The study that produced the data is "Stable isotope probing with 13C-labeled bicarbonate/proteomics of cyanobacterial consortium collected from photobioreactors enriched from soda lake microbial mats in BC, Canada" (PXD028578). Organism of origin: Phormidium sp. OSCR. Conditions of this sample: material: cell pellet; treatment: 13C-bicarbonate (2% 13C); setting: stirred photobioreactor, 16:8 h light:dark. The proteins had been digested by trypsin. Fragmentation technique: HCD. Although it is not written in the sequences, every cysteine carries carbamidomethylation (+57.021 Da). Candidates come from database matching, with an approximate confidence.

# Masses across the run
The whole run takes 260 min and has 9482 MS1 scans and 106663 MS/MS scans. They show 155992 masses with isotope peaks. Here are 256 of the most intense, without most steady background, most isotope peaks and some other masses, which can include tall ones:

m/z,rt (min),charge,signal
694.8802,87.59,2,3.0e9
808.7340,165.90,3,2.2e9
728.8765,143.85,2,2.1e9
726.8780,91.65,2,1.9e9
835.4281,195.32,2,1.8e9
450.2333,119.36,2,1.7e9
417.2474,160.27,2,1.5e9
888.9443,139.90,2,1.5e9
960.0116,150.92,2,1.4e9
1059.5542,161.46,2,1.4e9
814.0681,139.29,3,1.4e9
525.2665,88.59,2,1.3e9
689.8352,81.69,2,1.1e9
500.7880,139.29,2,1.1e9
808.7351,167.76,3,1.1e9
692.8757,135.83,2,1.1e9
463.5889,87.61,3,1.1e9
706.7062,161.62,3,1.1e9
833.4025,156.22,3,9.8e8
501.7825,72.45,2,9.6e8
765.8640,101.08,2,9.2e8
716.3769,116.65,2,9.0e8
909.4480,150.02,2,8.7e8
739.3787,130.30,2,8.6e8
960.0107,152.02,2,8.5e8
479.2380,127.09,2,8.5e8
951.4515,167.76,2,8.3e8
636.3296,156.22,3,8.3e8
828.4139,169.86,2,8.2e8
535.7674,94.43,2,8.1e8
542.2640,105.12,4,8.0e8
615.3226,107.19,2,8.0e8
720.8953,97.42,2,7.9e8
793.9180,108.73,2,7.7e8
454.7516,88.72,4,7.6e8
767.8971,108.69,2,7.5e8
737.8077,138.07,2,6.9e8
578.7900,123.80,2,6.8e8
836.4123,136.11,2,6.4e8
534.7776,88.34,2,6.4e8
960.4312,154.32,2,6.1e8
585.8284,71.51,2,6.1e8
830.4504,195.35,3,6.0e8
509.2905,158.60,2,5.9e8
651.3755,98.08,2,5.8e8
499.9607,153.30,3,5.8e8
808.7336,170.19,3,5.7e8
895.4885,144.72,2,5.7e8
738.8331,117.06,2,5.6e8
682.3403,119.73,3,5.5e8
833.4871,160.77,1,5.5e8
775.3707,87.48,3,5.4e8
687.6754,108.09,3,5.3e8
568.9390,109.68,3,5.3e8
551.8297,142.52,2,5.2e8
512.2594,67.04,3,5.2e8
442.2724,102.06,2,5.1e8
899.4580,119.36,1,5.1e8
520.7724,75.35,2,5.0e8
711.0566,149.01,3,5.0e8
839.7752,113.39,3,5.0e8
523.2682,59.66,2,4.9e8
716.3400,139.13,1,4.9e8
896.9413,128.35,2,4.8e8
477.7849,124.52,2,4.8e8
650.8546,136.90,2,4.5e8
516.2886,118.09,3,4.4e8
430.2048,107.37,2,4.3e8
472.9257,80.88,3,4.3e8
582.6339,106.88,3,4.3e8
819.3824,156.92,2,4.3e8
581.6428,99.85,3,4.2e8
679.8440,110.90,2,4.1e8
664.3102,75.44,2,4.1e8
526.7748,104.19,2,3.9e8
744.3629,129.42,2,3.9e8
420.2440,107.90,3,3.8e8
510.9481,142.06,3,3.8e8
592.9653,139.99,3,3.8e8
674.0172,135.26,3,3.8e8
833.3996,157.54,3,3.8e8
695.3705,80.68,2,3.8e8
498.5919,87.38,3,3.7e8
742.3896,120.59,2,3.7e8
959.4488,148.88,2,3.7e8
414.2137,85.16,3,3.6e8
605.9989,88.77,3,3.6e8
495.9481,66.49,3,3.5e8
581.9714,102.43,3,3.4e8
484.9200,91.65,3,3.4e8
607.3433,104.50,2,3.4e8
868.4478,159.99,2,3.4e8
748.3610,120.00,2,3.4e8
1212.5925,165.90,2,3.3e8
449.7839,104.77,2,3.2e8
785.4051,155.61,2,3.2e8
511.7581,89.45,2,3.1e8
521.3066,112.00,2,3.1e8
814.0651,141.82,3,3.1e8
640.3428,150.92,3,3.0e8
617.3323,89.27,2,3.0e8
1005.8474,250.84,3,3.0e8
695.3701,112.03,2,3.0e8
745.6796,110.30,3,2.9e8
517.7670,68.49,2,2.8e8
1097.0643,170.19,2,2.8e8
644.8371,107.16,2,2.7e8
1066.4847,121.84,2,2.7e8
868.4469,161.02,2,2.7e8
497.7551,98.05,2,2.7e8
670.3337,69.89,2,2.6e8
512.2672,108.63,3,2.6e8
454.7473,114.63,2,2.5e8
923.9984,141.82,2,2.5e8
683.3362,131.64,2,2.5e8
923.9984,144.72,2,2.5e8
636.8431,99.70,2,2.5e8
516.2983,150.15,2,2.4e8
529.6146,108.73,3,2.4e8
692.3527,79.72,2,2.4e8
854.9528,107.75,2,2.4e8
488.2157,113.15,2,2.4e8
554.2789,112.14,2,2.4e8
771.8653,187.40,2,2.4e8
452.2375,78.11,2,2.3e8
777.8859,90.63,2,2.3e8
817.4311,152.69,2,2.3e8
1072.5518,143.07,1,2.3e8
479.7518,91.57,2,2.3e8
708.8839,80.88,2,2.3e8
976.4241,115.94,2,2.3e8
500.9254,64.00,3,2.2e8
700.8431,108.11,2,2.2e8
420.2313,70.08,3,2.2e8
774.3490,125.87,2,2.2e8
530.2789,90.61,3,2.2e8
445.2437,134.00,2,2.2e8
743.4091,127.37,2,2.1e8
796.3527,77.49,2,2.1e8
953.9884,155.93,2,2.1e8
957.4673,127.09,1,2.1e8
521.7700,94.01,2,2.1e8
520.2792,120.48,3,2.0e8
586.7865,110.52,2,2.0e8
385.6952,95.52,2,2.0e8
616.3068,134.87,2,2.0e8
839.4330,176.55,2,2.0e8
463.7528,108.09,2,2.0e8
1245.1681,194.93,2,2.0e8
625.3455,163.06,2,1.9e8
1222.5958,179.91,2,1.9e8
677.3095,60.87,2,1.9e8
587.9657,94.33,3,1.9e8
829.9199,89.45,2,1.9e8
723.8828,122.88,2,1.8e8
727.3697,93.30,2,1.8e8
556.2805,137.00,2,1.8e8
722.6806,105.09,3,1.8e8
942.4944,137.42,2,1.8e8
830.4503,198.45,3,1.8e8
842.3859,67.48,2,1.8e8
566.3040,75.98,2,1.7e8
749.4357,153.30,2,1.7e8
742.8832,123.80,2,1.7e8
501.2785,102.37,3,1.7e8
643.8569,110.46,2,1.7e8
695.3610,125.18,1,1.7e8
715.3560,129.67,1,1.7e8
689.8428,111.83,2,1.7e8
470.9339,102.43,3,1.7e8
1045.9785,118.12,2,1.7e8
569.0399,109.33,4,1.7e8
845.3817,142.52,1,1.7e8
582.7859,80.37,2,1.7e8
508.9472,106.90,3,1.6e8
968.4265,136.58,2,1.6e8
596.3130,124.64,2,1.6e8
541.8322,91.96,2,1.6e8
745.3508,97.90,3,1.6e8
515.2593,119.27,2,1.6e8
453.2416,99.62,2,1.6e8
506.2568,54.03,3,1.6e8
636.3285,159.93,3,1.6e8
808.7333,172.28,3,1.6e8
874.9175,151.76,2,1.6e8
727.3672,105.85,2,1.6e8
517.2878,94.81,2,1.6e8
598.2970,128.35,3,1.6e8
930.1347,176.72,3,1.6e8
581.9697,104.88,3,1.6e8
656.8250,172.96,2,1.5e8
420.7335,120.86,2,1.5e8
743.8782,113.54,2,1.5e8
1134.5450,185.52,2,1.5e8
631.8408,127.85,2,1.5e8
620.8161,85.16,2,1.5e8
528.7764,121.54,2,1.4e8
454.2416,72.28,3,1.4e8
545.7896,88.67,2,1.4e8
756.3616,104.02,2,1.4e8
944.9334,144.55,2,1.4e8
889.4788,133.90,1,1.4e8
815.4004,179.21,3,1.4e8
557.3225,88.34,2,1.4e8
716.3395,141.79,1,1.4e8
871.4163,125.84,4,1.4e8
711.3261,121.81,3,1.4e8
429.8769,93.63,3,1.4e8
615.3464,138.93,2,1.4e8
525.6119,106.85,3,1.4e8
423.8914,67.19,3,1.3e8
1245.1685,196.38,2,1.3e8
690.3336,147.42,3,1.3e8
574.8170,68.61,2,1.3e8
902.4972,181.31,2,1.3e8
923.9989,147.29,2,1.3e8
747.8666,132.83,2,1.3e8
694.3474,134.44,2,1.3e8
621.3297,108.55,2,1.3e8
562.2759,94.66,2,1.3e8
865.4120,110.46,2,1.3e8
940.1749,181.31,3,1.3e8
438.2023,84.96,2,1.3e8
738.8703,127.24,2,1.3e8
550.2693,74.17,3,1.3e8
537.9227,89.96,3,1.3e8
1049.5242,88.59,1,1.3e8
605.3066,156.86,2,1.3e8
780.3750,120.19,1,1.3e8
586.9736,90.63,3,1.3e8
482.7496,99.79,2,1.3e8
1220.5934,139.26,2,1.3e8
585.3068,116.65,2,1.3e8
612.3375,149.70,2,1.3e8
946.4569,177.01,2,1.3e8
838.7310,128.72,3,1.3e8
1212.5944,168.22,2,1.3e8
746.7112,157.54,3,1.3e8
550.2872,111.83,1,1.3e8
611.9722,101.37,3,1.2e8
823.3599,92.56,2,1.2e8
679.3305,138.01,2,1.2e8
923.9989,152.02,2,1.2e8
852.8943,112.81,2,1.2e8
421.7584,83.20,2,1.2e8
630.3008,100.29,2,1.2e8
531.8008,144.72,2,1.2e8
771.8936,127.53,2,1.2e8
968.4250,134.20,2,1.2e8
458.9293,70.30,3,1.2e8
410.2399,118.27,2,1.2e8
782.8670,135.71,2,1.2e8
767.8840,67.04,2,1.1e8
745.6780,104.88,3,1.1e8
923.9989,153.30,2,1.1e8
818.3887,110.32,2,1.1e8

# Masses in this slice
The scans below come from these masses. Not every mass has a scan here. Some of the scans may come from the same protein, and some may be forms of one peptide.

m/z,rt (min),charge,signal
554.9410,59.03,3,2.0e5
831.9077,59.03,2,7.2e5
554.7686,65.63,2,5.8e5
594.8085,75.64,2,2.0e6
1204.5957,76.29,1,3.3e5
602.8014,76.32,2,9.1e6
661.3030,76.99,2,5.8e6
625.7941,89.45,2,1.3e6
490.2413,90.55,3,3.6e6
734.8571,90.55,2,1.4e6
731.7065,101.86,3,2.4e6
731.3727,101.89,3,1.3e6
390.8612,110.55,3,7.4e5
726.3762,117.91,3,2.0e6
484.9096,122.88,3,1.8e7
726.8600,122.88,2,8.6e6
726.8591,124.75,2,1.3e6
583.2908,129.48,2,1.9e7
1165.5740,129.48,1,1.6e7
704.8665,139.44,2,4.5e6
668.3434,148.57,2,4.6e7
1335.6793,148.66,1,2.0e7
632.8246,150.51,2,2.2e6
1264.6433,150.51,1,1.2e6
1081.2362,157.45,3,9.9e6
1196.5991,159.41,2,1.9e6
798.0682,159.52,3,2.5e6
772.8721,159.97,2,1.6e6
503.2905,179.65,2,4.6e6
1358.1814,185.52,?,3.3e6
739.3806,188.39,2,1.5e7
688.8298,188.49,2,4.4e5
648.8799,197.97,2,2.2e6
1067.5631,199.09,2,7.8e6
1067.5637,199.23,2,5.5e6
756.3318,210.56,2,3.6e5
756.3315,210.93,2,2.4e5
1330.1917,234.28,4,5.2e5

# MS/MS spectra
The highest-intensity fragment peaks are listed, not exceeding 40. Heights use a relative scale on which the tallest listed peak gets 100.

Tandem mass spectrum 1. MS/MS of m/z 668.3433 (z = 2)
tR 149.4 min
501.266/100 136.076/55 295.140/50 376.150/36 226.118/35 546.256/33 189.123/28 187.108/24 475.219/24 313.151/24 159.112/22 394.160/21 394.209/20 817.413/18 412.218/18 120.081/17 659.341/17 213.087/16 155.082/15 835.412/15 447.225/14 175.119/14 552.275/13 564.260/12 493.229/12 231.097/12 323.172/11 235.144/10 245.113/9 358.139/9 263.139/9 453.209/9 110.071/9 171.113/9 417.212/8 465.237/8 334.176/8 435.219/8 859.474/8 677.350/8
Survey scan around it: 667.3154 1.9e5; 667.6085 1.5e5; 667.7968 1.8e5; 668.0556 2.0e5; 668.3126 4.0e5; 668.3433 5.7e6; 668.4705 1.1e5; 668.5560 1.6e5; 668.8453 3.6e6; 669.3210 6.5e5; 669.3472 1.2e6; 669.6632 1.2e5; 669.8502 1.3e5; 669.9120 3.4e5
Fragment assignments:
* 501.266 = y6
* 136.076 = imm Y
* 376.150 = b3-18
* 226.118 = int(PGA)
* 546.256 = b5-18
* 189.123 = y2
* 187.108 = int(SV)
* 475.219 = b4-18
* 313.151 = int(GTPG)
* 159.112 = int(SV-28)
* 394.160 = b3
* 817.413 = b8-18
* 412.218 = int(PGASV)
* 659.341 = y8
* 213.087 = b2-18
* 155.082 = int(PG)
* 835.412 = b8
* 564.260 = b5
* 493.229 = b4
* 231.097 = b2
* 235.144 = int(YV-28)
* 263.139 = int(YV)
* 171.113 = y2-18
* 465.237 = a4
* 334.176 = int(YVA)
* 677.350 = b6
First choice: ETYVALGTPGASVA - 99%
Source protein: Phycocyanin subunit beta (NIES30_02960, A0A1U7JBE0, Phormidium tenue)

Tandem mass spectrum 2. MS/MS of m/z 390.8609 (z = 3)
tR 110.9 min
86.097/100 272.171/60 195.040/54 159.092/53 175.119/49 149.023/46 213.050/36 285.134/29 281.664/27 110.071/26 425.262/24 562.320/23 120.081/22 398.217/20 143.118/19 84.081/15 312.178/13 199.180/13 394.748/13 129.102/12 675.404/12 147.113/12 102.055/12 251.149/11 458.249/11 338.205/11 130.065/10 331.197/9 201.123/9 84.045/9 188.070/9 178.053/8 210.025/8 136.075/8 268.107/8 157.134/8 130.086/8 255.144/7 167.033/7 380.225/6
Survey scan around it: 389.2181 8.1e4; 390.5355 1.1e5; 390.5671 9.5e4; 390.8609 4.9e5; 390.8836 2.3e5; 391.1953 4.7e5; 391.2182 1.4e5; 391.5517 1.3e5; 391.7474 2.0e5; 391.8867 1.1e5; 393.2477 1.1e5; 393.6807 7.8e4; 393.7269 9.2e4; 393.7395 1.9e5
Fragment assignments: no assignments
First choice: unassigned

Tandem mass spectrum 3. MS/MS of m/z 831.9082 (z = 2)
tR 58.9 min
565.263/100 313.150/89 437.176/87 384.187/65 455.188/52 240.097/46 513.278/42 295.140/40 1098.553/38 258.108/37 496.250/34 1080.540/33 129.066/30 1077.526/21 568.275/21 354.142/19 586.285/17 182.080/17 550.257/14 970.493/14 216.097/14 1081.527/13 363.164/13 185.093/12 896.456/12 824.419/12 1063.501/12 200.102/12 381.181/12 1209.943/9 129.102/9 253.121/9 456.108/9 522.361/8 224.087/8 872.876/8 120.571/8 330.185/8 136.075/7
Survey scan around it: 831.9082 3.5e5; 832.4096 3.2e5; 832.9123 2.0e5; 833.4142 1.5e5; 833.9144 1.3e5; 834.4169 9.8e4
Fragment assignments:
* 565.263 = y5
* 313.150 = int(QPS)
* 384.187 = int(PSQA)
* 455.188 = b4-18
* 240.097 = b2-18
* 513.278 = int(KQQQ)
* 295.140 = int(QPS-18)
* 1098.553 = b9
* 258.108 = b2
* 1080.540 = b9-18
* 1077.526 = y9
* 568.275 = b5-18
* 354.142 = b3-18
* 586.285 = b5
* 182.080 = y1
* 970.493 = b8
* 216.097 = int(NT)
* 1081.527 = b9-17
* 363.164 = y3-18
* 185.093 = int(PS)
* 824.419 = b7-18
* 200.102 = int(QA)
* 381.181 = y3
* 253.121 = y2
* 136.075 = imm Y
First choice: EQNTIKQQQPSQAY - 99%

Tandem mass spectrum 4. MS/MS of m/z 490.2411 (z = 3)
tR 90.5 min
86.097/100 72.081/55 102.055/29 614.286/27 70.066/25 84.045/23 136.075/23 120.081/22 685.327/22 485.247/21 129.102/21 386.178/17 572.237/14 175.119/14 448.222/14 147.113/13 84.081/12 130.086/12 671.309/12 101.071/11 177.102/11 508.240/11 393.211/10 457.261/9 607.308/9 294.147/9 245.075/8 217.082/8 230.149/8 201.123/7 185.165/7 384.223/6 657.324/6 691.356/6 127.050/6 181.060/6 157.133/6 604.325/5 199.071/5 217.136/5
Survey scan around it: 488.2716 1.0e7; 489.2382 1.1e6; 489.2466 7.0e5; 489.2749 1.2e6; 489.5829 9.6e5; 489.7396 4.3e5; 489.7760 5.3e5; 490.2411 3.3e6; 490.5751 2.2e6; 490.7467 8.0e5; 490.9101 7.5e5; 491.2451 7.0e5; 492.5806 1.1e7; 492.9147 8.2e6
Fragment assignments:
* 86.097 = imm L/I
* 72.081 = imm V
* 102.055 = imm E
* 614.286 = b5
* 84.045 = imm E-18
* 136.075 = imm Y
* 685.327 = b6
* 485.247 = b4
* 129.102 = y1-18
* 386.178 = b3
* 572.237 = y4
* 147.113 = y1
* 84.081 = imm K-17
* 130.086 = y1-17
* 671.309 = y5
* 508.240 = y4-64
* 393.211 = y3-64
* 607.308 = y5-64
* 294.147 = y2
* 230.149 = y2-64
First choice: RDNVEALVDYM(+15.99)K - 99%

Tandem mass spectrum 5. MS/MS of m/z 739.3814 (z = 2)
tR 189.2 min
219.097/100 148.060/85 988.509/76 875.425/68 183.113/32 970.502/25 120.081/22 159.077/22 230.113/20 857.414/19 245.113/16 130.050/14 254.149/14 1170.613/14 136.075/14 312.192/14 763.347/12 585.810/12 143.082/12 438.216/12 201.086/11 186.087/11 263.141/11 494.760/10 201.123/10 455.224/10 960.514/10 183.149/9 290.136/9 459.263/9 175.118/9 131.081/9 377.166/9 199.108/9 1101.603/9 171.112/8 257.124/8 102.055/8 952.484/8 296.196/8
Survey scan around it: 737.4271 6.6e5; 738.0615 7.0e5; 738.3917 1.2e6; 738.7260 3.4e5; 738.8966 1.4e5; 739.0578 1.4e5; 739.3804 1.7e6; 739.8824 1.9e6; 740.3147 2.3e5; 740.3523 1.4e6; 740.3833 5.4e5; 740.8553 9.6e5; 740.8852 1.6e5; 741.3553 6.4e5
Fragment assignments:
* 219.097 = y2
* 148.060 = y1
* 988.509 = b11
* 875.425 = b10
* 183.113 = int(LS-18)
* 970.502 = b11-18
* 120.081 = imm F
* 159.077 = int(TG)
* 230.113 = int(SAA)
* 857.414 = b10-18
* 130.050 = y1-18
* 1170.613 = b13-18
* 312.192 = b3
* 143.082 = int(AA)
* 201.086 = y2-18
* 201.123 = int(LS)
* 960.514 = a11
* 290.136 = y3
* 459.263 = b4
* 131.081 = int(TG-28)
* 377.166 = y4
* 199.108 = b2
* 1101.603 = b12
* 171.112 = a2
* 102.055 = imm E
First choice: TPIFGGSTGGLLSAAE - 99%

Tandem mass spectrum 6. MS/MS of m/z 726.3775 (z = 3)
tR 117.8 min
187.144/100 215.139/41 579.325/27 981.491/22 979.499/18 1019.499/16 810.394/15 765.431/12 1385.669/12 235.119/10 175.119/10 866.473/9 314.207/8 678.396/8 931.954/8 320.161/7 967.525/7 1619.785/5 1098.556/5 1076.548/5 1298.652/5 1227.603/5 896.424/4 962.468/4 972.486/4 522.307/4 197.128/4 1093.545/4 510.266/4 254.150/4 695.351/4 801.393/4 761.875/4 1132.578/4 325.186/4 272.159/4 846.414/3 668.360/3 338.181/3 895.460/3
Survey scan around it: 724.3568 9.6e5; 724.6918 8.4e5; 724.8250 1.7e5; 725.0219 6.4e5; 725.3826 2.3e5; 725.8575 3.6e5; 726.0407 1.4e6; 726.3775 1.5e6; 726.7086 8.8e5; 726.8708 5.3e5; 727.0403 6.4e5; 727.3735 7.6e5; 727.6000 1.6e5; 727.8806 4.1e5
Fragment assignments:
* 187.144 = a2
* 215.139 = b2
* 579.325 = y5
* 981.491 = y19^2
* 810.394 = y15^2
* 765.431 = y7
* 1385.669 = y13
* 235.119 = int(PH)
* 175.119 = y1
* 866.473 = y8
* 314.207 = b3
* 678.396 = y6
* 931.954 = y18^2
* 967.525 = y9
* 1619.785 = y15
* 1098.556 = y10
* 1298.652 = y12
* 1227.603 = y11
* 896.424 = y17^2
* 972.486 = y19-18^2
* 522.307 = y4
* 197.128 = b2-18
* 254.150 = int(VAT-18)
* 801.393 = y15-18^2
* 761.875 = y14^2
* 272.159 = int(VAT)
* 338.181 = y2
First choice: TIVATAPHSAEMTTSVGAIYR with an M+1 precursor - 99%

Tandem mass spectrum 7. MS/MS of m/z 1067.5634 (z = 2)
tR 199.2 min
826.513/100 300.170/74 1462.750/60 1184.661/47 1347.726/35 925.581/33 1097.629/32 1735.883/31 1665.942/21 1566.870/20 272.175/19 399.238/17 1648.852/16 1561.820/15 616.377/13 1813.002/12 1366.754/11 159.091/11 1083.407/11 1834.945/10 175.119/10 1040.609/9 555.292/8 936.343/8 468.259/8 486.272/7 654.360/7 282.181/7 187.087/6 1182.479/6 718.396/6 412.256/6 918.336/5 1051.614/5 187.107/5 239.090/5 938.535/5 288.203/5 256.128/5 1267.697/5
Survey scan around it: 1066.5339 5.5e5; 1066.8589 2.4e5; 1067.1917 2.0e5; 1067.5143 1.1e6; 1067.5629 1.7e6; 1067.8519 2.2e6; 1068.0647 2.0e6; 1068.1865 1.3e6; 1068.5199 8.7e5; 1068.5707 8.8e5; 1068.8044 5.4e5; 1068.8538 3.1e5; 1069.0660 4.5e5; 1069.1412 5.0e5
Fragment assignments:
* 826.513 = y8
* 300.170 = b2
* 1462.750 = y14
* 1184.661 = y12
* 1347.726 = y13
* 925.581 = y9
* 1097.629 = y11
* 1735.883 = y17
* 272.175 = a2
* 399.238 = b3
* 1648.852 = y16
* 1561.820 = y15
* 616.377 = y6
* 159.091 = imm W
* 1834.945 = y18
* 175.119 = y1
* 1040.609 = y10
* 555.292 = b5-18
* 468.259 = b4-18
* 486.272 = b4
* 654.360 = b6-18
* 187.107 = int(VS)
* 288.203 = y2
First choice: LWVSSVDYSGDVPLGGTILR - 99%

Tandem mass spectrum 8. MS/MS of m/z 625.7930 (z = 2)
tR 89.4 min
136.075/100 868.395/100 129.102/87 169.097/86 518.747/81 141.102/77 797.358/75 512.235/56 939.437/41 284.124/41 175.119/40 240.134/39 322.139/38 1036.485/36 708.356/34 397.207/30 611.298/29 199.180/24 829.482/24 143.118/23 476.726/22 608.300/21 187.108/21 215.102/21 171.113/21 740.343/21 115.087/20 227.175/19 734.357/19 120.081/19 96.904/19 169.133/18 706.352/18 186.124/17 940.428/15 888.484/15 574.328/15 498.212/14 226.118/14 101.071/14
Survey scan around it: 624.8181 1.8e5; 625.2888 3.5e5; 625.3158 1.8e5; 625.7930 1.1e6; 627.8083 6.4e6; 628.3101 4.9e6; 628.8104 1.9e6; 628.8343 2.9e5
Fragment assignments:
* 136.075 = imm Y
* 868.395 = y7
* 169.097 = int(PA)
* 518.747 = y9^2
* 141.102 = int(PA-28)
* 797.358 = y6
* 939.437 = y8
* 284.124 = int(DPA)
* 175.119 = y1
* 240.134 = int(PAA)
* 1036.485 = y9
* 611.298 = y4
* 187.108 = a2
* 215.102 = b2
* 740.343 = y5
* 498.212 = y3
First choice: VDPAAGELYCR - 99%

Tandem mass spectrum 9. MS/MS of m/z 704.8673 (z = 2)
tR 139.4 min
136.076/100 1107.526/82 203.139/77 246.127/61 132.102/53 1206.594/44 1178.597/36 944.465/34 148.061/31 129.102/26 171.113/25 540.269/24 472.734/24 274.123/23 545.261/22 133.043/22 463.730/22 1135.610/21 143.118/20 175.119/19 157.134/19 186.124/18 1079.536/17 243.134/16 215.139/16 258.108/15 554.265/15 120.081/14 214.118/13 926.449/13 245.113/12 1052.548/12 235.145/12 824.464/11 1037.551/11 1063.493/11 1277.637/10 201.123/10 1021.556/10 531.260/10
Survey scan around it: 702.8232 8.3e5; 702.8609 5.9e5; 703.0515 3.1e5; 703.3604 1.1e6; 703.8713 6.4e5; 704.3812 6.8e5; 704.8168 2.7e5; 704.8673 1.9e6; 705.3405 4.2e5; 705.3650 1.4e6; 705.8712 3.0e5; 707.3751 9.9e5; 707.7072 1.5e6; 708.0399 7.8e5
Fragment assignments:
* 136.076 = imm Y
* 1107.526 = b9
* 203.139 = y2
* 246.127 = a2
* 132.102 = y1
* 1206.594 = b10
* 1178.597 = a10
* 944.465 = b8
* 171.113 = int(GL)
* 472.734 = b8^2
* 274.123 = b2
* 545.261 = b9-18^2
* 133.043 = a1
* 463.730 = b8-18^2
* 1135.610 = y10
* 143.118 = int(GL-28)
* 1079.536 = a9
* 554.265 = b9^2
* 926.449 = b8-18
* 1277.637 = b11
First choice: CLNGLRETYVAL - 99%
Source protein: Phycocyanin subunit beta (NIES30_02960, A0A1U7JBE0, Phormidium tenue)

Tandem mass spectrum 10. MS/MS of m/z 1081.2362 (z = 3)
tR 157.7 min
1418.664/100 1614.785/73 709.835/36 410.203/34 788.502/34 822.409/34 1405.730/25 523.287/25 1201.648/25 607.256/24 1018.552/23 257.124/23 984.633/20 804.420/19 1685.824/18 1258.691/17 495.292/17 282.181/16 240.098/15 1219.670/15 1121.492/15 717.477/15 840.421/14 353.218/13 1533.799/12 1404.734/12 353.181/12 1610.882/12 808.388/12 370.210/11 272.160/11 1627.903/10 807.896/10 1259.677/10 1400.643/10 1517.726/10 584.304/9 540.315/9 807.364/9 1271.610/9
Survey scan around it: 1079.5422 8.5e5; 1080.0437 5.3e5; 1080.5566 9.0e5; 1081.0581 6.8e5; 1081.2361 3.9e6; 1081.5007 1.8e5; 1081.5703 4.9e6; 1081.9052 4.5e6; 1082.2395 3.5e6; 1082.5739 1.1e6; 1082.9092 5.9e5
Fragment assignments: no assignments
First choice: none found

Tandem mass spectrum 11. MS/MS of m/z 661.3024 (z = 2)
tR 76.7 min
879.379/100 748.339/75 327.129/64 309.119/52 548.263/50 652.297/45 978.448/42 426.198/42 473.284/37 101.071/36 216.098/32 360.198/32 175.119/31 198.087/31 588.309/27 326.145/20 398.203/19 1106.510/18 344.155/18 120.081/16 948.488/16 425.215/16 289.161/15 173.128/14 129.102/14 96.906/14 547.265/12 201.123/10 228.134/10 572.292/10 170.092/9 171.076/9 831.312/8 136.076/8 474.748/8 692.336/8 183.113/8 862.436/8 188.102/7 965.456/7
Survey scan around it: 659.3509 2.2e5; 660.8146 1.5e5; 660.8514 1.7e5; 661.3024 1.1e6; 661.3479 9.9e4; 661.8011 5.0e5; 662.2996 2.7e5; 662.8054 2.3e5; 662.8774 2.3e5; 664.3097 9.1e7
Fragment assignments:
* 879.379 = y7
* 748.339 = y6
* 327.129 = b3-17
* 652.297 = prec-18^2
* 978.448 = y8
* 426.198 = b4-17
* 473.284 = y4
* 101.071 = a1
* 216.098 = b2
* 360.198 = y3
* 175.119 = y1
* 198.087 = b2-18
* 588.309 = y5
* 326.145 = b3-18
* 1106.510 = y9
* 344.155 = b3
* 425.215 = b4-18
* 289.161 = y2
* 228.134 = int(QV)
* 831.312 = b7-18
* 188.102 = a2
First choice: QSQVMCDLANR - 99%

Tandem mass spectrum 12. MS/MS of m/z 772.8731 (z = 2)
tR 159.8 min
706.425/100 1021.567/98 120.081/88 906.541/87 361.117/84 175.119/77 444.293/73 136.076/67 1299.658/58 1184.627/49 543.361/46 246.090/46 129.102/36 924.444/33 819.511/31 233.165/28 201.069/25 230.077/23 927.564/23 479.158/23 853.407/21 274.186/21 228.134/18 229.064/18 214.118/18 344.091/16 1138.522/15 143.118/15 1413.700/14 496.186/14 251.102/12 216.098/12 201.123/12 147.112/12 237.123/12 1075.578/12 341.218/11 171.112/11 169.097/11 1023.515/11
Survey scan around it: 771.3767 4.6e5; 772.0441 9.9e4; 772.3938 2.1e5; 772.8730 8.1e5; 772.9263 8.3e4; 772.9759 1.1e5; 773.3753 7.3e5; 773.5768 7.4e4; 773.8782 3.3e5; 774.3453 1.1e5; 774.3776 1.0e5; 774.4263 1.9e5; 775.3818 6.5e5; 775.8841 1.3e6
Fragment assignments:
* 706.425 = y6
* 1021.567 = y9
* 906.541 = y8
* 361.117 = b3
* 175.119 = y1
* 444.293 = y4
* 136.076 = imm Y
* 1299.658 = y11
* 1184.627 = y10
* 543.361 = y5
* 246.090 = b2
* 819.511 = y7
* 230.077 = int(ND)
* 274.186 = y2
* 229.064 = b2-17
* 344.091 = b3-17
* 143.118 = int(GL-28)
* 1413.700 = y12
* 201.123 = int(SL)
* 171.112 = int(GL)
First choice: MNDYDSLYVGLVR - 99%

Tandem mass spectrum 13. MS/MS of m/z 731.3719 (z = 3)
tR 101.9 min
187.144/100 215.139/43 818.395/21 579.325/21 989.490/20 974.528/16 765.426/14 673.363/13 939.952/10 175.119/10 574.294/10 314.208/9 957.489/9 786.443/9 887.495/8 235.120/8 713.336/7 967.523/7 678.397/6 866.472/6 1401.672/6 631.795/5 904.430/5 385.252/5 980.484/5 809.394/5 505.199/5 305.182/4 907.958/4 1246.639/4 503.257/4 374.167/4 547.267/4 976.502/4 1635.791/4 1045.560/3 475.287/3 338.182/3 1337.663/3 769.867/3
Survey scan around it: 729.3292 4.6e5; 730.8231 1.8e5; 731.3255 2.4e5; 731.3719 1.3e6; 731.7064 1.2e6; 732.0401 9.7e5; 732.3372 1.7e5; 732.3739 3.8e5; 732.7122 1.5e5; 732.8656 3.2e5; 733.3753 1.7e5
Fragment assignments:
* 187.144 = a2
* 215.139 = b2
* 818.395 = y15^2
* 579.325 = y5
* 989.490 = y19^2
* 765.426 = y7
* 939.952 = y18^2
* 175.119 = y1
* 314.208 = b3
* 957.489 = y19-64^2
* 235.120 = int(PH)
* 967.523 = y9
* 678.397 = y6
* 866.472 = y8
* 1401.672 = y13
* 904.430 = y17^2
* 980.484 = y19-18^2
* 809.394 = y15-18^2
* 907.958 = y18-64^2
* 1635.791 = y15
* 338.182 = y2
* 1337.663 = y13-64
* 769.867 = y14^2
First choice: TIVATAPHSAEM(+15.99)TTSVGAIYR - 99%

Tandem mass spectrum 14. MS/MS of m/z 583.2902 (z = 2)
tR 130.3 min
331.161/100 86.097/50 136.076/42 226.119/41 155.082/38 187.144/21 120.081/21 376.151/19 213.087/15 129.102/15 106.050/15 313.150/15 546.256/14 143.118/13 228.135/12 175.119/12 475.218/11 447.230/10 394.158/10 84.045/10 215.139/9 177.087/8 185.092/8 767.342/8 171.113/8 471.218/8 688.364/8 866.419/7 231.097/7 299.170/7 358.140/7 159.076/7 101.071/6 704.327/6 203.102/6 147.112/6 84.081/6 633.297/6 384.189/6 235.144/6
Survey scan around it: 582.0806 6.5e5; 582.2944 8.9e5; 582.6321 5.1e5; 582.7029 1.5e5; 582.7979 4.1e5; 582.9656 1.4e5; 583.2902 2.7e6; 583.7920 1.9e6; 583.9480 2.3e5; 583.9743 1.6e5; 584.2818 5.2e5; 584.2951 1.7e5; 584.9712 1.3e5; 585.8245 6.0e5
Against scan 1, this peptide measures about 170.11 Da lighter. Shared peaks include that scan's b2 and b3. Moved by the same mass: that scan's y6 to 331.161 (y4 here).
Fragment assignments:
* 331.161 = y4
* 86.097 = imm L/I
* 136.076 = imm Y
* 226.119 = int(PGA)
* 155.082 = int(PG)
* 376.151 = b3-18
* 213.087 = b2-18
* 106.050 = y1
* 313.150 = y4-18
* 546.256 = b5-18
* 143.118 = int(VA-28)
* 475.218 = b4-18
* 394.158 = b3
* 84.045 = imm E-18
* 177.087 = y2
* 171.113 = int(VA)
* 471.218 = y6-18
* 231.097 = b2
* 159.076 = y2-18
* 203.102 = a2
First choice: ETYVALGTPGAS - 90%
Source protein: Phycocyanin subunit beta (NIES30_02960, A0A1U7JBE0, Phormidium tenue)

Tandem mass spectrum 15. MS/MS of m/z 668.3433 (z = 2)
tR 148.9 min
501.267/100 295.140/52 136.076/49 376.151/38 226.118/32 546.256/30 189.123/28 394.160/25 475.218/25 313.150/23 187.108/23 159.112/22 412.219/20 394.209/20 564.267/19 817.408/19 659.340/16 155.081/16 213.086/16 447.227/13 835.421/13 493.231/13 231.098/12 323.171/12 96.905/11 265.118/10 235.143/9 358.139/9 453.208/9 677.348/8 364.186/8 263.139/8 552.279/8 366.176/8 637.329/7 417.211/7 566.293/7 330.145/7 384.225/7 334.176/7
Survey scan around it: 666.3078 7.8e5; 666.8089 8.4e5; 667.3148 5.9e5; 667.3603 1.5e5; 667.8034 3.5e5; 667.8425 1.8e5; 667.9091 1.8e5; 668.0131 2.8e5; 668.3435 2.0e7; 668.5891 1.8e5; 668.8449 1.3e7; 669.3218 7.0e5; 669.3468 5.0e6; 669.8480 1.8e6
Same precursor as scan 1. The peaks in common include scan 1's b3, b4, b5, b6, b8, y2, y6 and y8.
Fragment assignments:
* 501.267 = y6
* 136.076 = imm Y
* 376.151 = b3-18
* 226.118 = int(PGA)
* 546.256 = b5-18
* 189.123 = y2
* 394.160 = b3
* 475.218 = b4-18
* 313.150 = int(GTPG)
* 187.108 = int(SV)
* 159.112 = int(SV-28)
* 412.219 = int(PGASV)
* 564.267 = b5
* 817.408 = b8-18
* 659.340 = y8
* 155.081 = int(PG)
* 213.086 = b2-18
* 835.421 = b8
* 493.231 = b4
* 231.098 = b2
* 265.118 = int(TY)
* 235.143 = int(YV-28)
* 677.348 = b6
* 364.186 = int(TYV)
* 263.139 = int(YV)
* 334.176 = int(YVA)
First choice: ETYVALGTPGASVA - 99%
Source protein: Phycocyanin subunit beta (NIES30_02960, A0A1U7JBE0, Phormidium tenue)

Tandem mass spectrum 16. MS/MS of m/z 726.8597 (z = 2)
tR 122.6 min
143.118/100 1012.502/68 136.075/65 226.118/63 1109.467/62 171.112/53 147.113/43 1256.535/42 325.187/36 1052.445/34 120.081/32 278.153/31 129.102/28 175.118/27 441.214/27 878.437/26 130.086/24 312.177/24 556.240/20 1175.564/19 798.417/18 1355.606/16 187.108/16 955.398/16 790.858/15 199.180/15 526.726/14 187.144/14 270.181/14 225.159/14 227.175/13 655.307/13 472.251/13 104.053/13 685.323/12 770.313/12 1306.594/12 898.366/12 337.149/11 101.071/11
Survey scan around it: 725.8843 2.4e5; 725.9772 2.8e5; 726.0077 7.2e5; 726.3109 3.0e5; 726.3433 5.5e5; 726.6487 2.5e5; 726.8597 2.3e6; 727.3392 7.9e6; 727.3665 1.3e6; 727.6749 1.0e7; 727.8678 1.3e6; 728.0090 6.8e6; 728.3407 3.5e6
Compared with scan 4, the neutral mass is about 16.00 Da lighter. The peaks in common include that scan's b6 and y1. Moved by the same mass: that scan's y2 to 278.153, y4 to 556.240, y5 to 655.307.
Fragment assignments:
* 1012.502 = b9
* 136.075 = imm Y
* 147.113 = y1
* 278.153 = y2
* 129.102 = y1-18
* 441.214 = y3
* 130.086 = y1-17
* 556.240 = y4
* 1175.564 = b10
* 798.417 = b7
* 655.307 = y5
* 104.053 = imm M
* 685.323 = b6
* 1306.594 = b11
First choice: RDNVEALVDYMK - 99%

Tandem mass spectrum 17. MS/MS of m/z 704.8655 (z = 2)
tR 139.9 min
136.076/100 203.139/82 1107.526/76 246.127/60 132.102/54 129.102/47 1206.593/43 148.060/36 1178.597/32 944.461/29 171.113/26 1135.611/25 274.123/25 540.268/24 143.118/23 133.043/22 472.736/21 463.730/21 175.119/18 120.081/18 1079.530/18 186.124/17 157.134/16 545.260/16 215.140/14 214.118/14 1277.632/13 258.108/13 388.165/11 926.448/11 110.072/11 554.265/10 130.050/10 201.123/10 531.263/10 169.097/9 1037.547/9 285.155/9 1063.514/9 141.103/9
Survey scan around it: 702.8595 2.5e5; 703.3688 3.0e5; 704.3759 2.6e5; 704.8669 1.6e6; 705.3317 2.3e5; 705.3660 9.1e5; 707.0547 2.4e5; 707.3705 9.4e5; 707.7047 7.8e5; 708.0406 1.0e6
The same precursor as scan 9. The peaks in common include scan 9's b8^2, b9, b9^2, b10, b11, y1, y2 and y10.
Fragment assignments:
* 136.076 = imm Y
* 203.139 = y2
* 1107.526 = b9
* 246.127 = a2
* 132.102 = y1
* 1206.593 = b10
* 1178.597 = a10
* 944.461 = b8
* 171.113 = int(GL)
* 1135.611 = y10
* 274.123 = b2
* 143.118 = int(GL-28)
* 133.043 = a1
* 472.736 = b8^2
* 463.730 = b8-18^2
* 1079.530 = a9
* 545.260 = b9-18^2
* 1277.632 = b11
* 388.165 = b3
* 926.448 = b8-18
* 554.265 = b9^2
* 285.155 = int(LNG)
First choice: CLNGLRETYVAL - 99%
Source protein: Phycocyanin subunit beta (NIES30_02960, A0A1U7JBE0, Phormidium tenue)

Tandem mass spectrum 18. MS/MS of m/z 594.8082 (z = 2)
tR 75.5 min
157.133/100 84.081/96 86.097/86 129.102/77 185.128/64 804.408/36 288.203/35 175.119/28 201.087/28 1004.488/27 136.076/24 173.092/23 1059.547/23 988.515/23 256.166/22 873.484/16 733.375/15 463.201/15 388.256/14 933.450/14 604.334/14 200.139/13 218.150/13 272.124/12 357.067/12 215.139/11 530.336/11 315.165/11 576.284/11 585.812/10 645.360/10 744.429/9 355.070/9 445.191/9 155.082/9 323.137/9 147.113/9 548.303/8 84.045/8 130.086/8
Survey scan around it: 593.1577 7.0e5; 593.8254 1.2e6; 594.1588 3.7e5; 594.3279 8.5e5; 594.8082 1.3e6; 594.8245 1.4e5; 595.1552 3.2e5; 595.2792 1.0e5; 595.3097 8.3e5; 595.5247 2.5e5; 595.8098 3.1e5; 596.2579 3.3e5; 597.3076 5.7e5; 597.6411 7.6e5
Fragment assignments:
* 157.133 = a2
* 84.081 = imm K-17
* 86.097 = imm L/I
* 129.102 = y1-18
* 185.128 = b2
* 804.408 = y8
* 201.087 = int(AE)
* 1004.488 = y10
* 173.092 = int(AE-28)
* 256.166 = b3
* 733.375 = y7
* 388.256 = y4
* 933.450 = y9
* 604.334 = y6
* 200.139 = y2-18
* 218.150 = y2
* 272.124 = int(AEA)
* 147.113 = y1
* 84.045 = imm E-18
* 130.086 = y1-17
First choice: ALAEAETDGIAK - 99%

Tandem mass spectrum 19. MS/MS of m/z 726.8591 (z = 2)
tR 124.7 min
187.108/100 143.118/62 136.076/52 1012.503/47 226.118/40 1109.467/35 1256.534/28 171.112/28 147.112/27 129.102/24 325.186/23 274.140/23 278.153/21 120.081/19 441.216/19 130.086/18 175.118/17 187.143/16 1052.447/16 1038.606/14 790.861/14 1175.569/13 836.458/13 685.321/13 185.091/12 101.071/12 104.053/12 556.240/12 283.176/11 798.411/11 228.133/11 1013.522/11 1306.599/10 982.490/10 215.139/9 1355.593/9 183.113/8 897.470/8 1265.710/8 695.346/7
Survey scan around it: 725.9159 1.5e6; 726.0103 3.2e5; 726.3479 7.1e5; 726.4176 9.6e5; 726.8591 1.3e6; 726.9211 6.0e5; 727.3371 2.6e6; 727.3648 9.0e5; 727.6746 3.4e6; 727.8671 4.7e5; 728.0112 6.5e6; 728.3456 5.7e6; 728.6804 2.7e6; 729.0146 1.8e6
Same precursor as scan 16, but 2 min later. Recurring here: scan 16's b7, b9, b10, b11, y1, y2, y3 and y4.
Fragment assignments:
* 136.076 = imm Y
* 1012.503 = b9
* 147.112 = y1
* 129.102 = y1-18
* 278.153 = y2
* 441.216 = y3
* 130.086 = y1-17
* 1175.569 = b10
* 685.321 = b6
* 104.053 = imm M
* 556.240 = y4
* 798.411 = b7
* 1306.599 = b11
* 897.470 = b8
First choice: RDNVEALVDYMK - 99%

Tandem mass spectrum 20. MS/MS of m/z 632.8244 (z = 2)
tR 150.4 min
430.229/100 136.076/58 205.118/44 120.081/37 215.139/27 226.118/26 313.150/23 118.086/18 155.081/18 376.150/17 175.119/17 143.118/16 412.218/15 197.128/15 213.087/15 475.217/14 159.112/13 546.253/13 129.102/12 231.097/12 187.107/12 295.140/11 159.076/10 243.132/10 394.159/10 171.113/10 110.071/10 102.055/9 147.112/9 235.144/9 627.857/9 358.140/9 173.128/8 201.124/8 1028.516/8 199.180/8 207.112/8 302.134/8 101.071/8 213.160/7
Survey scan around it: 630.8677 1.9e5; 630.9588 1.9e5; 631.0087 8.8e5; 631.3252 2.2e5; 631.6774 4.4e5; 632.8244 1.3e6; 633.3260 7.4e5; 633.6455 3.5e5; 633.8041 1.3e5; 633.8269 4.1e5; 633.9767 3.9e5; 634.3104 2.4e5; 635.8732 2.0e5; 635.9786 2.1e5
Compared with scan 1, this peptide measures about 71.04 Da lighter. The peaks in common include that scan's b2 and b3. Moved by the same mass: scan 1's y2 to 118.086 (y1 here), y6 to 430.229 (y5 here).
Fragment assignments:
* 430.229 = y5
* 136.076 = imm Y
* 205.118 = y2
* 226.118 = int(PGA)
* 313.150 = int(GTPG)
* 118.086 = y1
* 155.081 = int(PG)
* 376.150 = b3-18
* 143.118 = int(VA-28)
* 412.218 = y5-18
* 213.087 = b2-18
* 475.217 = b4-18
* 546.253 = b5-18
* 231.097 = b2
* 187.107 = y2-18
* 159.076 = int(GT)
* 394.159 = b3
* 171.113 = int(VA)
* 102.055 = a1
First choice: ETYVALGTPGASV - 90%
Source protein: Phycocyanin subunit beta (NIES30_02960, A0A1U7JBE0, Phormidium tenue)

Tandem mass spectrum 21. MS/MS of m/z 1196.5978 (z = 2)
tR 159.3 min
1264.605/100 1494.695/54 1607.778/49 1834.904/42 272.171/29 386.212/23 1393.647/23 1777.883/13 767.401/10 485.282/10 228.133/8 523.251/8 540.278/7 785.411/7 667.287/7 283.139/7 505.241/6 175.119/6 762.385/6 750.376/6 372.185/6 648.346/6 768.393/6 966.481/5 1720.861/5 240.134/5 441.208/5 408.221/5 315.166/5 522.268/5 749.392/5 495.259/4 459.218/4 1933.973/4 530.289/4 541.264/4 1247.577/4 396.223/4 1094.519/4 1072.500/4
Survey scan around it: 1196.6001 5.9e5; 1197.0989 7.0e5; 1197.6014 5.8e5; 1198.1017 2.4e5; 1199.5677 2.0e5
Fragment assignments:
* 1264.605 = y11
* 1494.695 = y13
* 1607.778 = y14
* 1834.904 = y17
* 272.171 = y2
* 386.212 = y3
* 1393.647 = y12
* 1777.883 = y16
* 767.401 = b9-18
* 485.282 = y4
* 228.133 = int(IN)
* 540.278 = b6-18
* 785.411 = b9
* 175.119 = y1
* 762.385 = y6
* 372.185 = b4
* 648.346 = y5
* 768.393 = b9-17
* 966.481 = y8
* 1720.861 = y15
* 240.134 = b3-18
* 441.208 = b5-18
* 315.166 = int(SIN)
* 459.218 = b5
* 1933.973 = y18
* 541.264 = b6-17
* 1247.577 = y11-17
First choice: GSINSVGGIITEPNSGFNYVNPR - 99%

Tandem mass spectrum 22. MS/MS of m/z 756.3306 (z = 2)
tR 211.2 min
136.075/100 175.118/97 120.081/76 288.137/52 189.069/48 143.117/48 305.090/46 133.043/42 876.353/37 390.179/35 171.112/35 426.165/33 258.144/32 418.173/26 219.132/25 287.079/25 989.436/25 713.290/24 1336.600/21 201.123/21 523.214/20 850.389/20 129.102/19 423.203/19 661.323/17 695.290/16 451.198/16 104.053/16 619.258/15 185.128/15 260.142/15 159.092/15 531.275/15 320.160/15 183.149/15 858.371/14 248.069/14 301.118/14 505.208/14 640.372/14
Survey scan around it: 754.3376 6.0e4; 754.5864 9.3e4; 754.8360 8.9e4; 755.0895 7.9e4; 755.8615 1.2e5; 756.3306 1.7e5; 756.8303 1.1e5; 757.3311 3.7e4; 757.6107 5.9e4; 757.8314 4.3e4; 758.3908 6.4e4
Fragment assignments:
* 136.075 = imm Y
* 120.081 = imm F
* 288.137 = b3
* 189.069 = b2
* 143.117 = int(GL-28)
* 305.090 = int(CSG)
* 133.043 = imm C(cam)
* 876.353 = b7
* 171.112 = int(GL)
* 426.165 = int(YFD)
* 258.144 = y3-18
* 418.173 = int(ICSG)
* 219.132 = y2
* 287.079 = int(CSG-18)
* 989.436 = b8
* 713.290 = b6
* 201.123 = y2-18
* 523.214 = y5
* 423.203 = a4
* 451.198 = b4
* 104.053 = imm M
* 260.142 = a3
* 320.160 = int(GVY)
* 248.069 = int(CS)
* 505.208 = y5-18
First choice: MGVYFDYICSGLS - 99%

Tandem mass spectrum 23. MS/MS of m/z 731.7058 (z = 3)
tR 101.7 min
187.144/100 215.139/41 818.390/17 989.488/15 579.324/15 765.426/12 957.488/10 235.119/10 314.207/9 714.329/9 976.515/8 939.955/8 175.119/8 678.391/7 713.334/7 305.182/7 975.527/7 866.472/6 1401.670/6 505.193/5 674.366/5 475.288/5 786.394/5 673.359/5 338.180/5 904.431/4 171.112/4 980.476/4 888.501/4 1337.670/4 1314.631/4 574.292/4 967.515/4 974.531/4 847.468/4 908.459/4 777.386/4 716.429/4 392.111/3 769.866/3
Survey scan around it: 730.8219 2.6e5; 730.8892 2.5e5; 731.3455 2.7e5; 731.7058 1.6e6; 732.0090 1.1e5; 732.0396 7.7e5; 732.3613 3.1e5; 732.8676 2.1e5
Fragment assignments:
* 187.144 = a2
* 215.139 = b2
* 818.390 = y15^2
* 989.488 = y19^2
* 579.324 = y5
* 765.426 = y7
* 957.488 = y19-64^2
* 235.119 = int(PH)
* 314.207 = b3
* 939.955 = y18^2
* 175.119 = y1
* 678.391 = y6
* 866.472 = y8
* 1401.670 = y13
* 786.394 = y15-64^2
* 338.180 = y2
* 904.431 = y17^2
* 171.112 = int(VA)
* 980.476 = y19-18^2
* 1337.670 = y13-64
* 1314.631 = y12
* 967.515 = y9
* 769.866 = y14^2
First choice: TIVATAPHSAEM(+15.99)TTSVGAIYR with an M+1 precursor - 99%

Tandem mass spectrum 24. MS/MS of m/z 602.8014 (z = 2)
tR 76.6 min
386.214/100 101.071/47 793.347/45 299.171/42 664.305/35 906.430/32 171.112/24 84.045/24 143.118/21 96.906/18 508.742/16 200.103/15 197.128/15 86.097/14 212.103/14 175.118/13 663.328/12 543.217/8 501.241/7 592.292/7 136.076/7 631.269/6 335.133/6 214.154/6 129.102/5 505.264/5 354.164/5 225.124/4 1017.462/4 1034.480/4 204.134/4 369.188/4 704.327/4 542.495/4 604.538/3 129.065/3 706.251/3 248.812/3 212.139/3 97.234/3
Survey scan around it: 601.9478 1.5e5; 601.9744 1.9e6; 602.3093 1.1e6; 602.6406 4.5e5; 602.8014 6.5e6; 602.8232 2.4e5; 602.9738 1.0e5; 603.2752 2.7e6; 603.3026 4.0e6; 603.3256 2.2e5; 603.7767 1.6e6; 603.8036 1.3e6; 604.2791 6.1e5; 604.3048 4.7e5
Fragment assignments:
* 386.214 = y3
* 101.071 = imm Q
* 793.347 = y6
* 299.171 = b3
* 664.305 = y5
* 906.430 = y7
* 171.112 = b2
* 84.045 = imm E-18
* 143.118 = a2
* 508.742 = y8-18^2
* 200.103 = int(AQ)
* 86.097 = imm L/I
* 212.103 = int(PN)
* 175.118 = y1
* 501.241 = y4
* 136.076 = imm Y
* 1017.462 = y8-17
* 1034.480 = y8
* 369.188 = y3-17
First choice: VAQIEYDPNR - 99%

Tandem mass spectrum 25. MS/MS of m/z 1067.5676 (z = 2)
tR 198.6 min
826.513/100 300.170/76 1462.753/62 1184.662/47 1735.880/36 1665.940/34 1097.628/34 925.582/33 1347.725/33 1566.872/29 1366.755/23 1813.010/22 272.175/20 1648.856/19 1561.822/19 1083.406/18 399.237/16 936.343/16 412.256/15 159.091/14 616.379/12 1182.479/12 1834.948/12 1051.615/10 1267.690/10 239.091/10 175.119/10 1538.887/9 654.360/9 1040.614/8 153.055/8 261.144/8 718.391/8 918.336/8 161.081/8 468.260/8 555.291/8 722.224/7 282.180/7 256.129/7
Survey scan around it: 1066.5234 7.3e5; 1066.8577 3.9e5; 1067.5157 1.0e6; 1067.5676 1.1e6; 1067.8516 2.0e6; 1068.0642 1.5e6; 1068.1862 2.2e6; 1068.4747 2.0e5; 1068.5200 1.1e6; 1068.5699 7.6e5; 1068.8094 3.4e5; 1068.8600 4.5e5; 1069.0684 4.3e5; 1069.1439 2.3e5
The same precursor as scan 7. The peaks in common include that scan's y11, y12, y13, y14, y15, y16, y17 and y18.
Fragment assignments:
* 826.513 = y8
* 300.170 = b2
* 1462.753 = y14
* 1184.662 = y12
* 1735.880 = y17
* 1097.628 = y11
* 925.582 = y9
* 1347.725 = y13
* 272.175 = a2
* 1648.856 = y16
* 1561.822 = y15
* 399.237 = b3
* 159.091 = imm W
* 616.379 = y6
* 1834.948 = y18
* 175.119 = y1
* 654.360 = b6-18
* 1040.614 = y10
* 468.260 = b4-18
* 555.291 = b5-18
First choice: LWVSSVDYSGDVPLGGTILR - 99%

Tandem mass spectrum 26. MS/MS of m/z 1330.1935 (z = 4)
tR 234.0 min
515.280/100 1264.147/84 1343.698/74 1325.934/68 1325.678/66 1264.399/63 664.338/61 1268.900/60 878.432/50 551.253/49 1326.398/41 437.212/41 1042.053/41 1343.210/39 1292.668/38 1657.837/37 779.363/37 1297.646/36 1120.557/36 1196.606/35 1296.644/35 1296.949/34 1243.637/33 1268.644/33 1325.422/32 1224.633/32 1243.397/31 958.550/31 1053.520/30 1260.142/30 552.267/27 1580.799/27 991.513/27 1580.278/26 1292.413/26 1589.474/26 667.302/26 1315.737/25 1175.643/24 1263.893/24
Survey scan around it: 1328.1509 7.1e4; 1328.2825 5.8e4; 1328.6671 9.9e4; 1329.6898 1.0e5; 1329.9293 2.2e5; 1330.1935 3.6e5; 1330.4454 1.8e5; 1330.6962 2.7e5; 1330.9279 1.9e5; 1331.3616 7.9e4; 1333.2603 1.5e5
Fragment assignments: no assignments
First choice: no peptide assigned

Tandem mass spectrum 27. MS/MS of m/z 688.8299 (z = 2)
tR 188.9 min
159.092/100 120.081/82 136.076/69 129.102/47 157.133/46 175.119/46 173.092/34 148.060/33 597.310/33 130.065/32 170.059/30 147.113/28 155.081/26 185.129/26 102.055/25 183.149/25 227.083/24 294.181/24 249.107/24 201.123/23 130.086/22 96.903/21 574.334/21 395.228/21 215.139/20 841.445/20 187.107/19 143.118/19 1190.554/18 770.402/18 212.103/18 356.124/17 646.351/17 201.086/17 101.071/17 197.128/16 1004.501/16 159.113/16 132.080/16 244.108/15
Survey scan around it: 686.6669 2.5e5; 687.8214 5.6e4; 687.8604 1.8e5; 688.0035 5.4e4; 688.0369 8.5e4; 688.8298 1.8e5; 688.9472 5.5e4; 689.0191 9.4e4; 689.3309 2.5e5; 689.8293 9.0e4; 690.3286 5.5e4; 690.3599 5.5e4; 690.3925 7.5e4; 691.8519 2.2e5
Fragment assignments:
* 159.092 = imm W
* 120.081 = imm F
* 136.076 = imm Y
* 129.102 = y1-18
* 147.113 = y1
* 102.055 = imm E
* 294.181 = y2
* 130.086 = y1-17
* 395.228 = y3
* 841.445 = y7
* 770.402 = y6
* 1004.501 = y8
* 244.108 = b2
First choice: WGEYADFLTFK - 99%

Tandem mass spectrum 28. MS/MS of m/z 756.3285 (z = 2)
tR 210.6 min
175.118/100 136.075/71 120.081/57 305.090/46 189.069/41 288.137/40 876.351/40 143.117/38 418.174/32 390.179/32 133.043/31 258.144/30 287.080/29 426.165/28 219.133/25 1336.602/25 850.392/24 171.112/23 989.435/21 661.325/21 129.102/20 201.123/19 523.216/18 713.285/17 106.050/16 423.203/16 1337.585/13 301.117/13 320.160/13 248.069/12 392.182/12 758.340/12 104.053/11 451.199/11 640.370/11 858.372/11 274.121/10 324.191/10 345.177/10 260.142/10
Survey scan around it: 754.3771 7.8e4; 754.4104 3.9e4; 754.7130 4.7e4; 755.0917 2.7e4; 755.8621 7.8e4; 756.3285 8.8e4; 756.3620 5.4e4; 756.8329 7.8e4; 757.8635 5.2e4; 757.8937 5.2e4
Same precursor as scan 22. The peaks in common include that scan's b2, b3, b4, b6, b7, b8, y2 and y5.
Fragment assignments:
* 136.075 = imm Y
* 120.081 = imm F
* 305.090 = int(CSG)
* 189.069 = b2
* 288.137 = b3
* 876.351 = b7
* 143.117 = int(GL-28)
* 418.174 = int(ICSG)
* 133.043 = imm C(cam)
* 258.144 = y3-18
* 287.080 = int(CSG-18)
* 426.165 = int(YFD)
* 219.133 = y2
* 171.112 = int(GL)
* 989.435 = b8
* 201.123 = y2-18
* 523.216 = y5
* 713.285 = b6
* 106.050 = y1
* 423.203 = a4
* 320.160 = int(GVY)
* 248.069 = int(CS)
* 392.182 = int(DYI)
* 104.053 = imm M
* 451.199 = b4
* 274.121 = int(IC)
* 345.177 = y4-18
* 260.142 = a3
First choice: MGVYFDYICSGLS - 99%

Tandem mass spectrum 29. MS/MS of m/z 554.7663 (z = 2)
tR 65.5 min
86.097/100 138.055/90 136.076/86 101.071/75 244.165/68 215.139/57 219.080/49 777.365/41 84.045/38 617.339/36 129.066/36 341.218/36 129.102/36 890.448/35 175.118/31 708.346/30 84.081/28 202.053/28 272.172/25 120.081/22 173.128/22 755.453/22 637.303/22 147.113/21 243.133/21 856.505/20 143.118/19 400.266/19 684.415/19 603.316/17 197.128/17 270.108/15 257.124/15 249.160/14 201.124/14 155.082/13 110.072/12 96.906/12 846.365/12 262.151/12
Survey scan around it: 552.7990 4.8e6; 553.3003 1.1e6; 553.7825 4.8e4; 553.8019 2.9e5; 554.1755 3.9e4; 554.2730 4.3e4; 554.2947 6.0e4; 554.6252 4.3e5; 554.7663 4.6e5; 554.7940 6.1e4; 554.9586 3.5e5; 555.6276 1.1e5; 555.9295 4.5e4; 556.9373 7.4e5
Fragment assignments:
* 86.097 = imm L/I
* 219.080 = b2
* 777.365 = y7
* 617.339 = y6
* 890.448 = y8
* 175.118 = y1
* 155.082 = b2-64
* 262.151 = y2
First choice: AM(+15.99)LCGANLSR - 99%

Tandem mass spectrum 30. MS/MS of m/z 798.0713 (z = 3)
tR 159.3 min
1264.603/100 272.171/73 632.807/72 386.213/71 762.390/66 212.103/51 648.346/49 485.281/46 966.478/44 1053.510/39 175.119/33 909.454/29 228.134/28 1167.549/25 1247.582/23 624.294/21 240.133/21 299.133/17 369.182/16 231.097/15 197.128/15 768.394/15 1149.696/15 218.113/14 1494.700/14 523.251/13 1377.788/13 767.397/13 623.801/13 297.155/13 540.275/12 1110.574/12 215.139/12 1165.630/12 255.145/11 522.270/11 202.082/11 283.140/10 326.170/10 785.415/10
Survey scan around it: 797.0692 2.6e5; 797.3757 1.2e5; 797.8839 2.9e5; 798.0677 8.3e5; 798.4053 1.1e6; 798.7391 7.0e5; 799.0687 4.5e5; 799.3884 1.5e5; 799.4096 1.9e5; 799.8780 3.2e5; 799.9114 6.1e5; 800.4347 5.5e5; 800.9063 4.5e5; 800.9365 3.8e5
Same neutral mass as scan 21, at another charge and at about the same time. Shared peaks include scan 21's y2, y3, y4, y5, y6, y8, y11 and y13.
Fragment assignments:
* 1264.603 = y11
* 272.171 = y2
* 632.807 = y11^2
* 386.213 = y3
* 762.390 = y6
* 212.103 = int(PN)
* 648.346 = y5
* 485.281 = y4
* 966.478 = y8
* 1053.510 = y9
* 175.119 = y1
* 909.454 = y7
* 228.134 = int(IN)
* 1167.549 = y10
* 1247.582 = y11-17
* 624.294 = y11-17^2
* 240.133 = b3-18
* 299.133 = int(PNS)
* 231.097 = int(TE)
* 197.128 = int(IT-18)
* 768.394 = b9-17
* 1494.700 = y13
* 767.397 = b9-18
* 623.801 = y11-18^2
* 540.275 = b6-18
* 1110.574 = b12-18
* 215.139 = int(IT)
* 255.145 = y2-17
* 202.082 = int(NS)
* 785.415 = b9
First choice: GSINSVGGIITEPNSGFNYVNPR - 99%

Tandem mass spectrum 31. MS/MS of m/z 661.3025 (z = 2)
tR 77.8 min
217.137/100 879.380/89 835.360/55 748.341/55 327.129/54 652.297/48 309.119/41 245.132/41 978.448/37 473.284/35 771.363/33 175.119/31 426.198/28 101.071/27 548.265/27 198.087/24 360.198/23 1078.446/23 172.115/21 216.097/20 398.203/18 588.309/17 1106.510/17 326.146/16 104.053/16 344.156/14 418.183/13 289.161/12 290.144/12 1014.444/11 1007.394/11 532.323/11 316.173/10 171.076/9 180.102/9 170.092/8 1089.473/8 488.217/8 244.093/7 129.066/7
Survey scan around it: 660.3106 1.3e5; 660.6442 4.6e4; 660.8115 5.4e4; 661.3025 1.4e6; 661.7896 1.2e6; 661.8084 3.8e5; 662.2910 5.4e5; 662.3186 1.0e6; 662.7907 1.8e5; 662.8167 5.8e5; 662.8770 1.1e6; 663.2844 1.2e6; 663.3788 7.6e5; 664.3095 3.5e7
The same precursor as scan 11. Shared peaks include that scan's y2, y3, y4, y5, y6, y7, y8 and y9.
Fragment assignments:
* 879.380 = y7
* 748.341 = y6
* 327.129 = b3-17
* 652.297 = prec-18^2
* 978.448 = y8
* 473.284 = y4
* 175.119 = y1
* 426.198 = b4-17
* 101.071 = a1
* 198.087 = b2-18
* 360.198 = y3
* 216.097 = b2
* 588.309 = y5
* 1106.510 = y9
* 326.146 = b3-18
* 104.053 = imm M
* 344.156 = b3
* 289.161 = y2
* 1089.473 = y9-17
First choice: QSQVMCDLANR - 99%

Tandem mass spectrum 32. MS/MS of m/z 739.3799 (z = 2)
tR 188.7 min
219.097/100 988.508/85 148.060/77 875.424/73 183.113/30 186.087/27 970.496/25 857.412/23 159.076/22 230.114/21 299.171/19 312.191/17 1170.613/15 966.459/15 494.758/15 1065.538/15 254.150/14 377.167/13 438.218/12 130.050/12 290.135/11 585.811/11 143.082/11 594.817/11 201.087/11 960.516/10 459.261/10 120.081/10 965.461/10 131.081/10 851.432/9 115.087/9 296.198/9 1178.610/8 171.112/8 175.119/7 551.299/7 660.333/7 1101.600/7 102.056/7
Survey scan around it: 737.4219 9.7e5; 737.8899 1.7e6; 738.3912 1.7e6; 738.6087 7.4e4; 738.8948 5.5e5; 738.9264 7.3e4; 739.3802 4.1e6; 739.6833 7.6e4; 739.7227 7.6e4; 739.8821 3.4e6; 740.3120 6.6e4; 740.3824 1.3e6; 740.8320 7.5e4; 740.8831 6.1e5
The same precursor as scan 5. The peaks in common include that scan's b4, b10, b11, b12, y1, y2, y3 and y4.
Fragment assignments:
* 219.097 = y2
* 988.508 = b11
* 148.060 = y1
* 875.424 = b10
* 970.496 = b11-18
* 857.412 = b10-18
* 159.076 = int(TG)
* 230.114 = int(SAA)
* 312.191 = b3
* 1170.613 = b13-18
* 377.167 = y4
* 130.050 = y1-18
* 290.135 = y3
* 143.082 = int(AA)
* 201.087 = y2-18
* 960.516 = a11
* 459.261 = b4
* 120.081 = imm F
* 131.081 = int(TG-28)
* 115.087 = int(AA-28)
* 171.112 = a2
* 660.333 = b7
* 1101.600 = b12
* 102.056 = imm E
First choice: TPIFGGSTGGLLSAAE - 99%

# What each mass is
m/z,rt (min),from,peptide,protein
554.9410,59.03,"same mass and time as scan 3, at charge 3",EQNTIKQQQPSQAY,-
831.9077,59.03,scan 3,EQNTIKQQQPSQAY,-
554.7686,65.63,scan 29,AM(+15.99)LCGANLSR,-
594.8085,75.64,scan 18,ALAEAETDGIAK,-
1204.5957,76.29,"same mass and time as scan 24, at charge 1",VAQIEYDPNR,-
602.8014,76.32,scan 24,VAQIEYDPNR,-
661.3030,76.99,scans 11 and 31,QSQVMCDLANR,-
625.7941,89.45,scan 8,VDPAAGELYCR,-
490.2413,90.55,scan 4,RDNVEALVDYM(+15.99)K,-
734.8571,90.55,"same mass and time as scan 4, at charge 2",RDNVEALVDYM(+15.99)K,-
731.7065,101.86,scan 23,TIVATAPHSAEM(+15.99)TTSVGAIYR with an M+1 precursor,-
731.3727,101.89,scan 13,TIVATAPHSAEM(+15.99)TTSVGAIYR,-
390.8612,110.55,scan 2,unlabelled,-
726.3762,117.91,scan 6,TIVATAPHSAEMTTSVGAIYR with an M+1 precursor,-
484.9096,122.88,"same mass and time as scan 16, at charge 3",RDNVEALVDYMK,-
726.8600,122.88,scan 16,RDNVEALVDYMK,-
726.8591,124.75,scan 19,RDNVEALVDYMK,-
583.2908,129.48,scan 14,ETYVALGTPGAS,Phycocyanin subunit beta (A0A1U7JBE0)
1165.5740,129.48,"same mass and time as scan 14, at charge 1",ETYVALGTPGAS,Phycocyanin subunit beta (A0A1U7JBE0)
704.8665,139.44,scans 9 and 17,CLNGLRETYVAL,Phycocyanin subunit beta (A0A1U7JBE0)
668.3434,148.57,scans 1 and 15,ETYVALGTPGASVA,Phycocyanin subunit beta (A0A1U7JBE0)
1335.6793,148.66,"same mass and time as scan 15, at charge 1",ETYVALGTPGASVA,Phycocyanin subunit beta (A0A1U7JBE0)
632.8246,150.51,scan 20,ETYVALGTPGASV,Phycocyanin subunit beta (A0A1U7JBE0)
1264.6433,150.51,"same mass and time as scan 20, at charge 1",ETYVALGTPGASV,Phycocyanin subunit beta (A0A1U7JBE0)
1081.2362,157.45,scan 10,unlabelled,-
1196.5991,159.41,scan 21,GSINSVGGIITEPNSGFNYVNPR,-
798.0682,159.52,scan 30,GSINSVGGIITEPNSGFNYVNPR,-
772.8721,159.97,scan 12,MNDYDSLYVGLVR,-
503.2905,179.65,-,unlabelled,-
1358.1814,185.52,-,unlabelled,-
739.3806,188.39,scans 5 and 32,TPIFGGSTGGLLSAAE,-
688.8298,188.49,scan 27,WGEYADFLTFK,-
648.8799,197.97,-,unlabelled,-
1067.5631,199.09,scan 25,LWVSSVDYSGDVPLGGTILR,-
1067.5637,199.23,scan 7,LWVSSVDYSGDVPLGGTILR,-
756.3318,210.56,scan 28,MGVYFDYICSGLS,-
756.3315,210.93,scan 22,MGVYFDYICSGLS,-
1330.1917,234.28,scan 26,unlabelled,-

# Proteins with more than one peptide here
- Scans 1, 9, 14, 15, 17 and 20: 4 peptides of Phycocyanin subunit beta (NIES30_02960, A0A1U7JBE0, Phormidium tenue). These scans cover residues 109-128 of its 172 residues.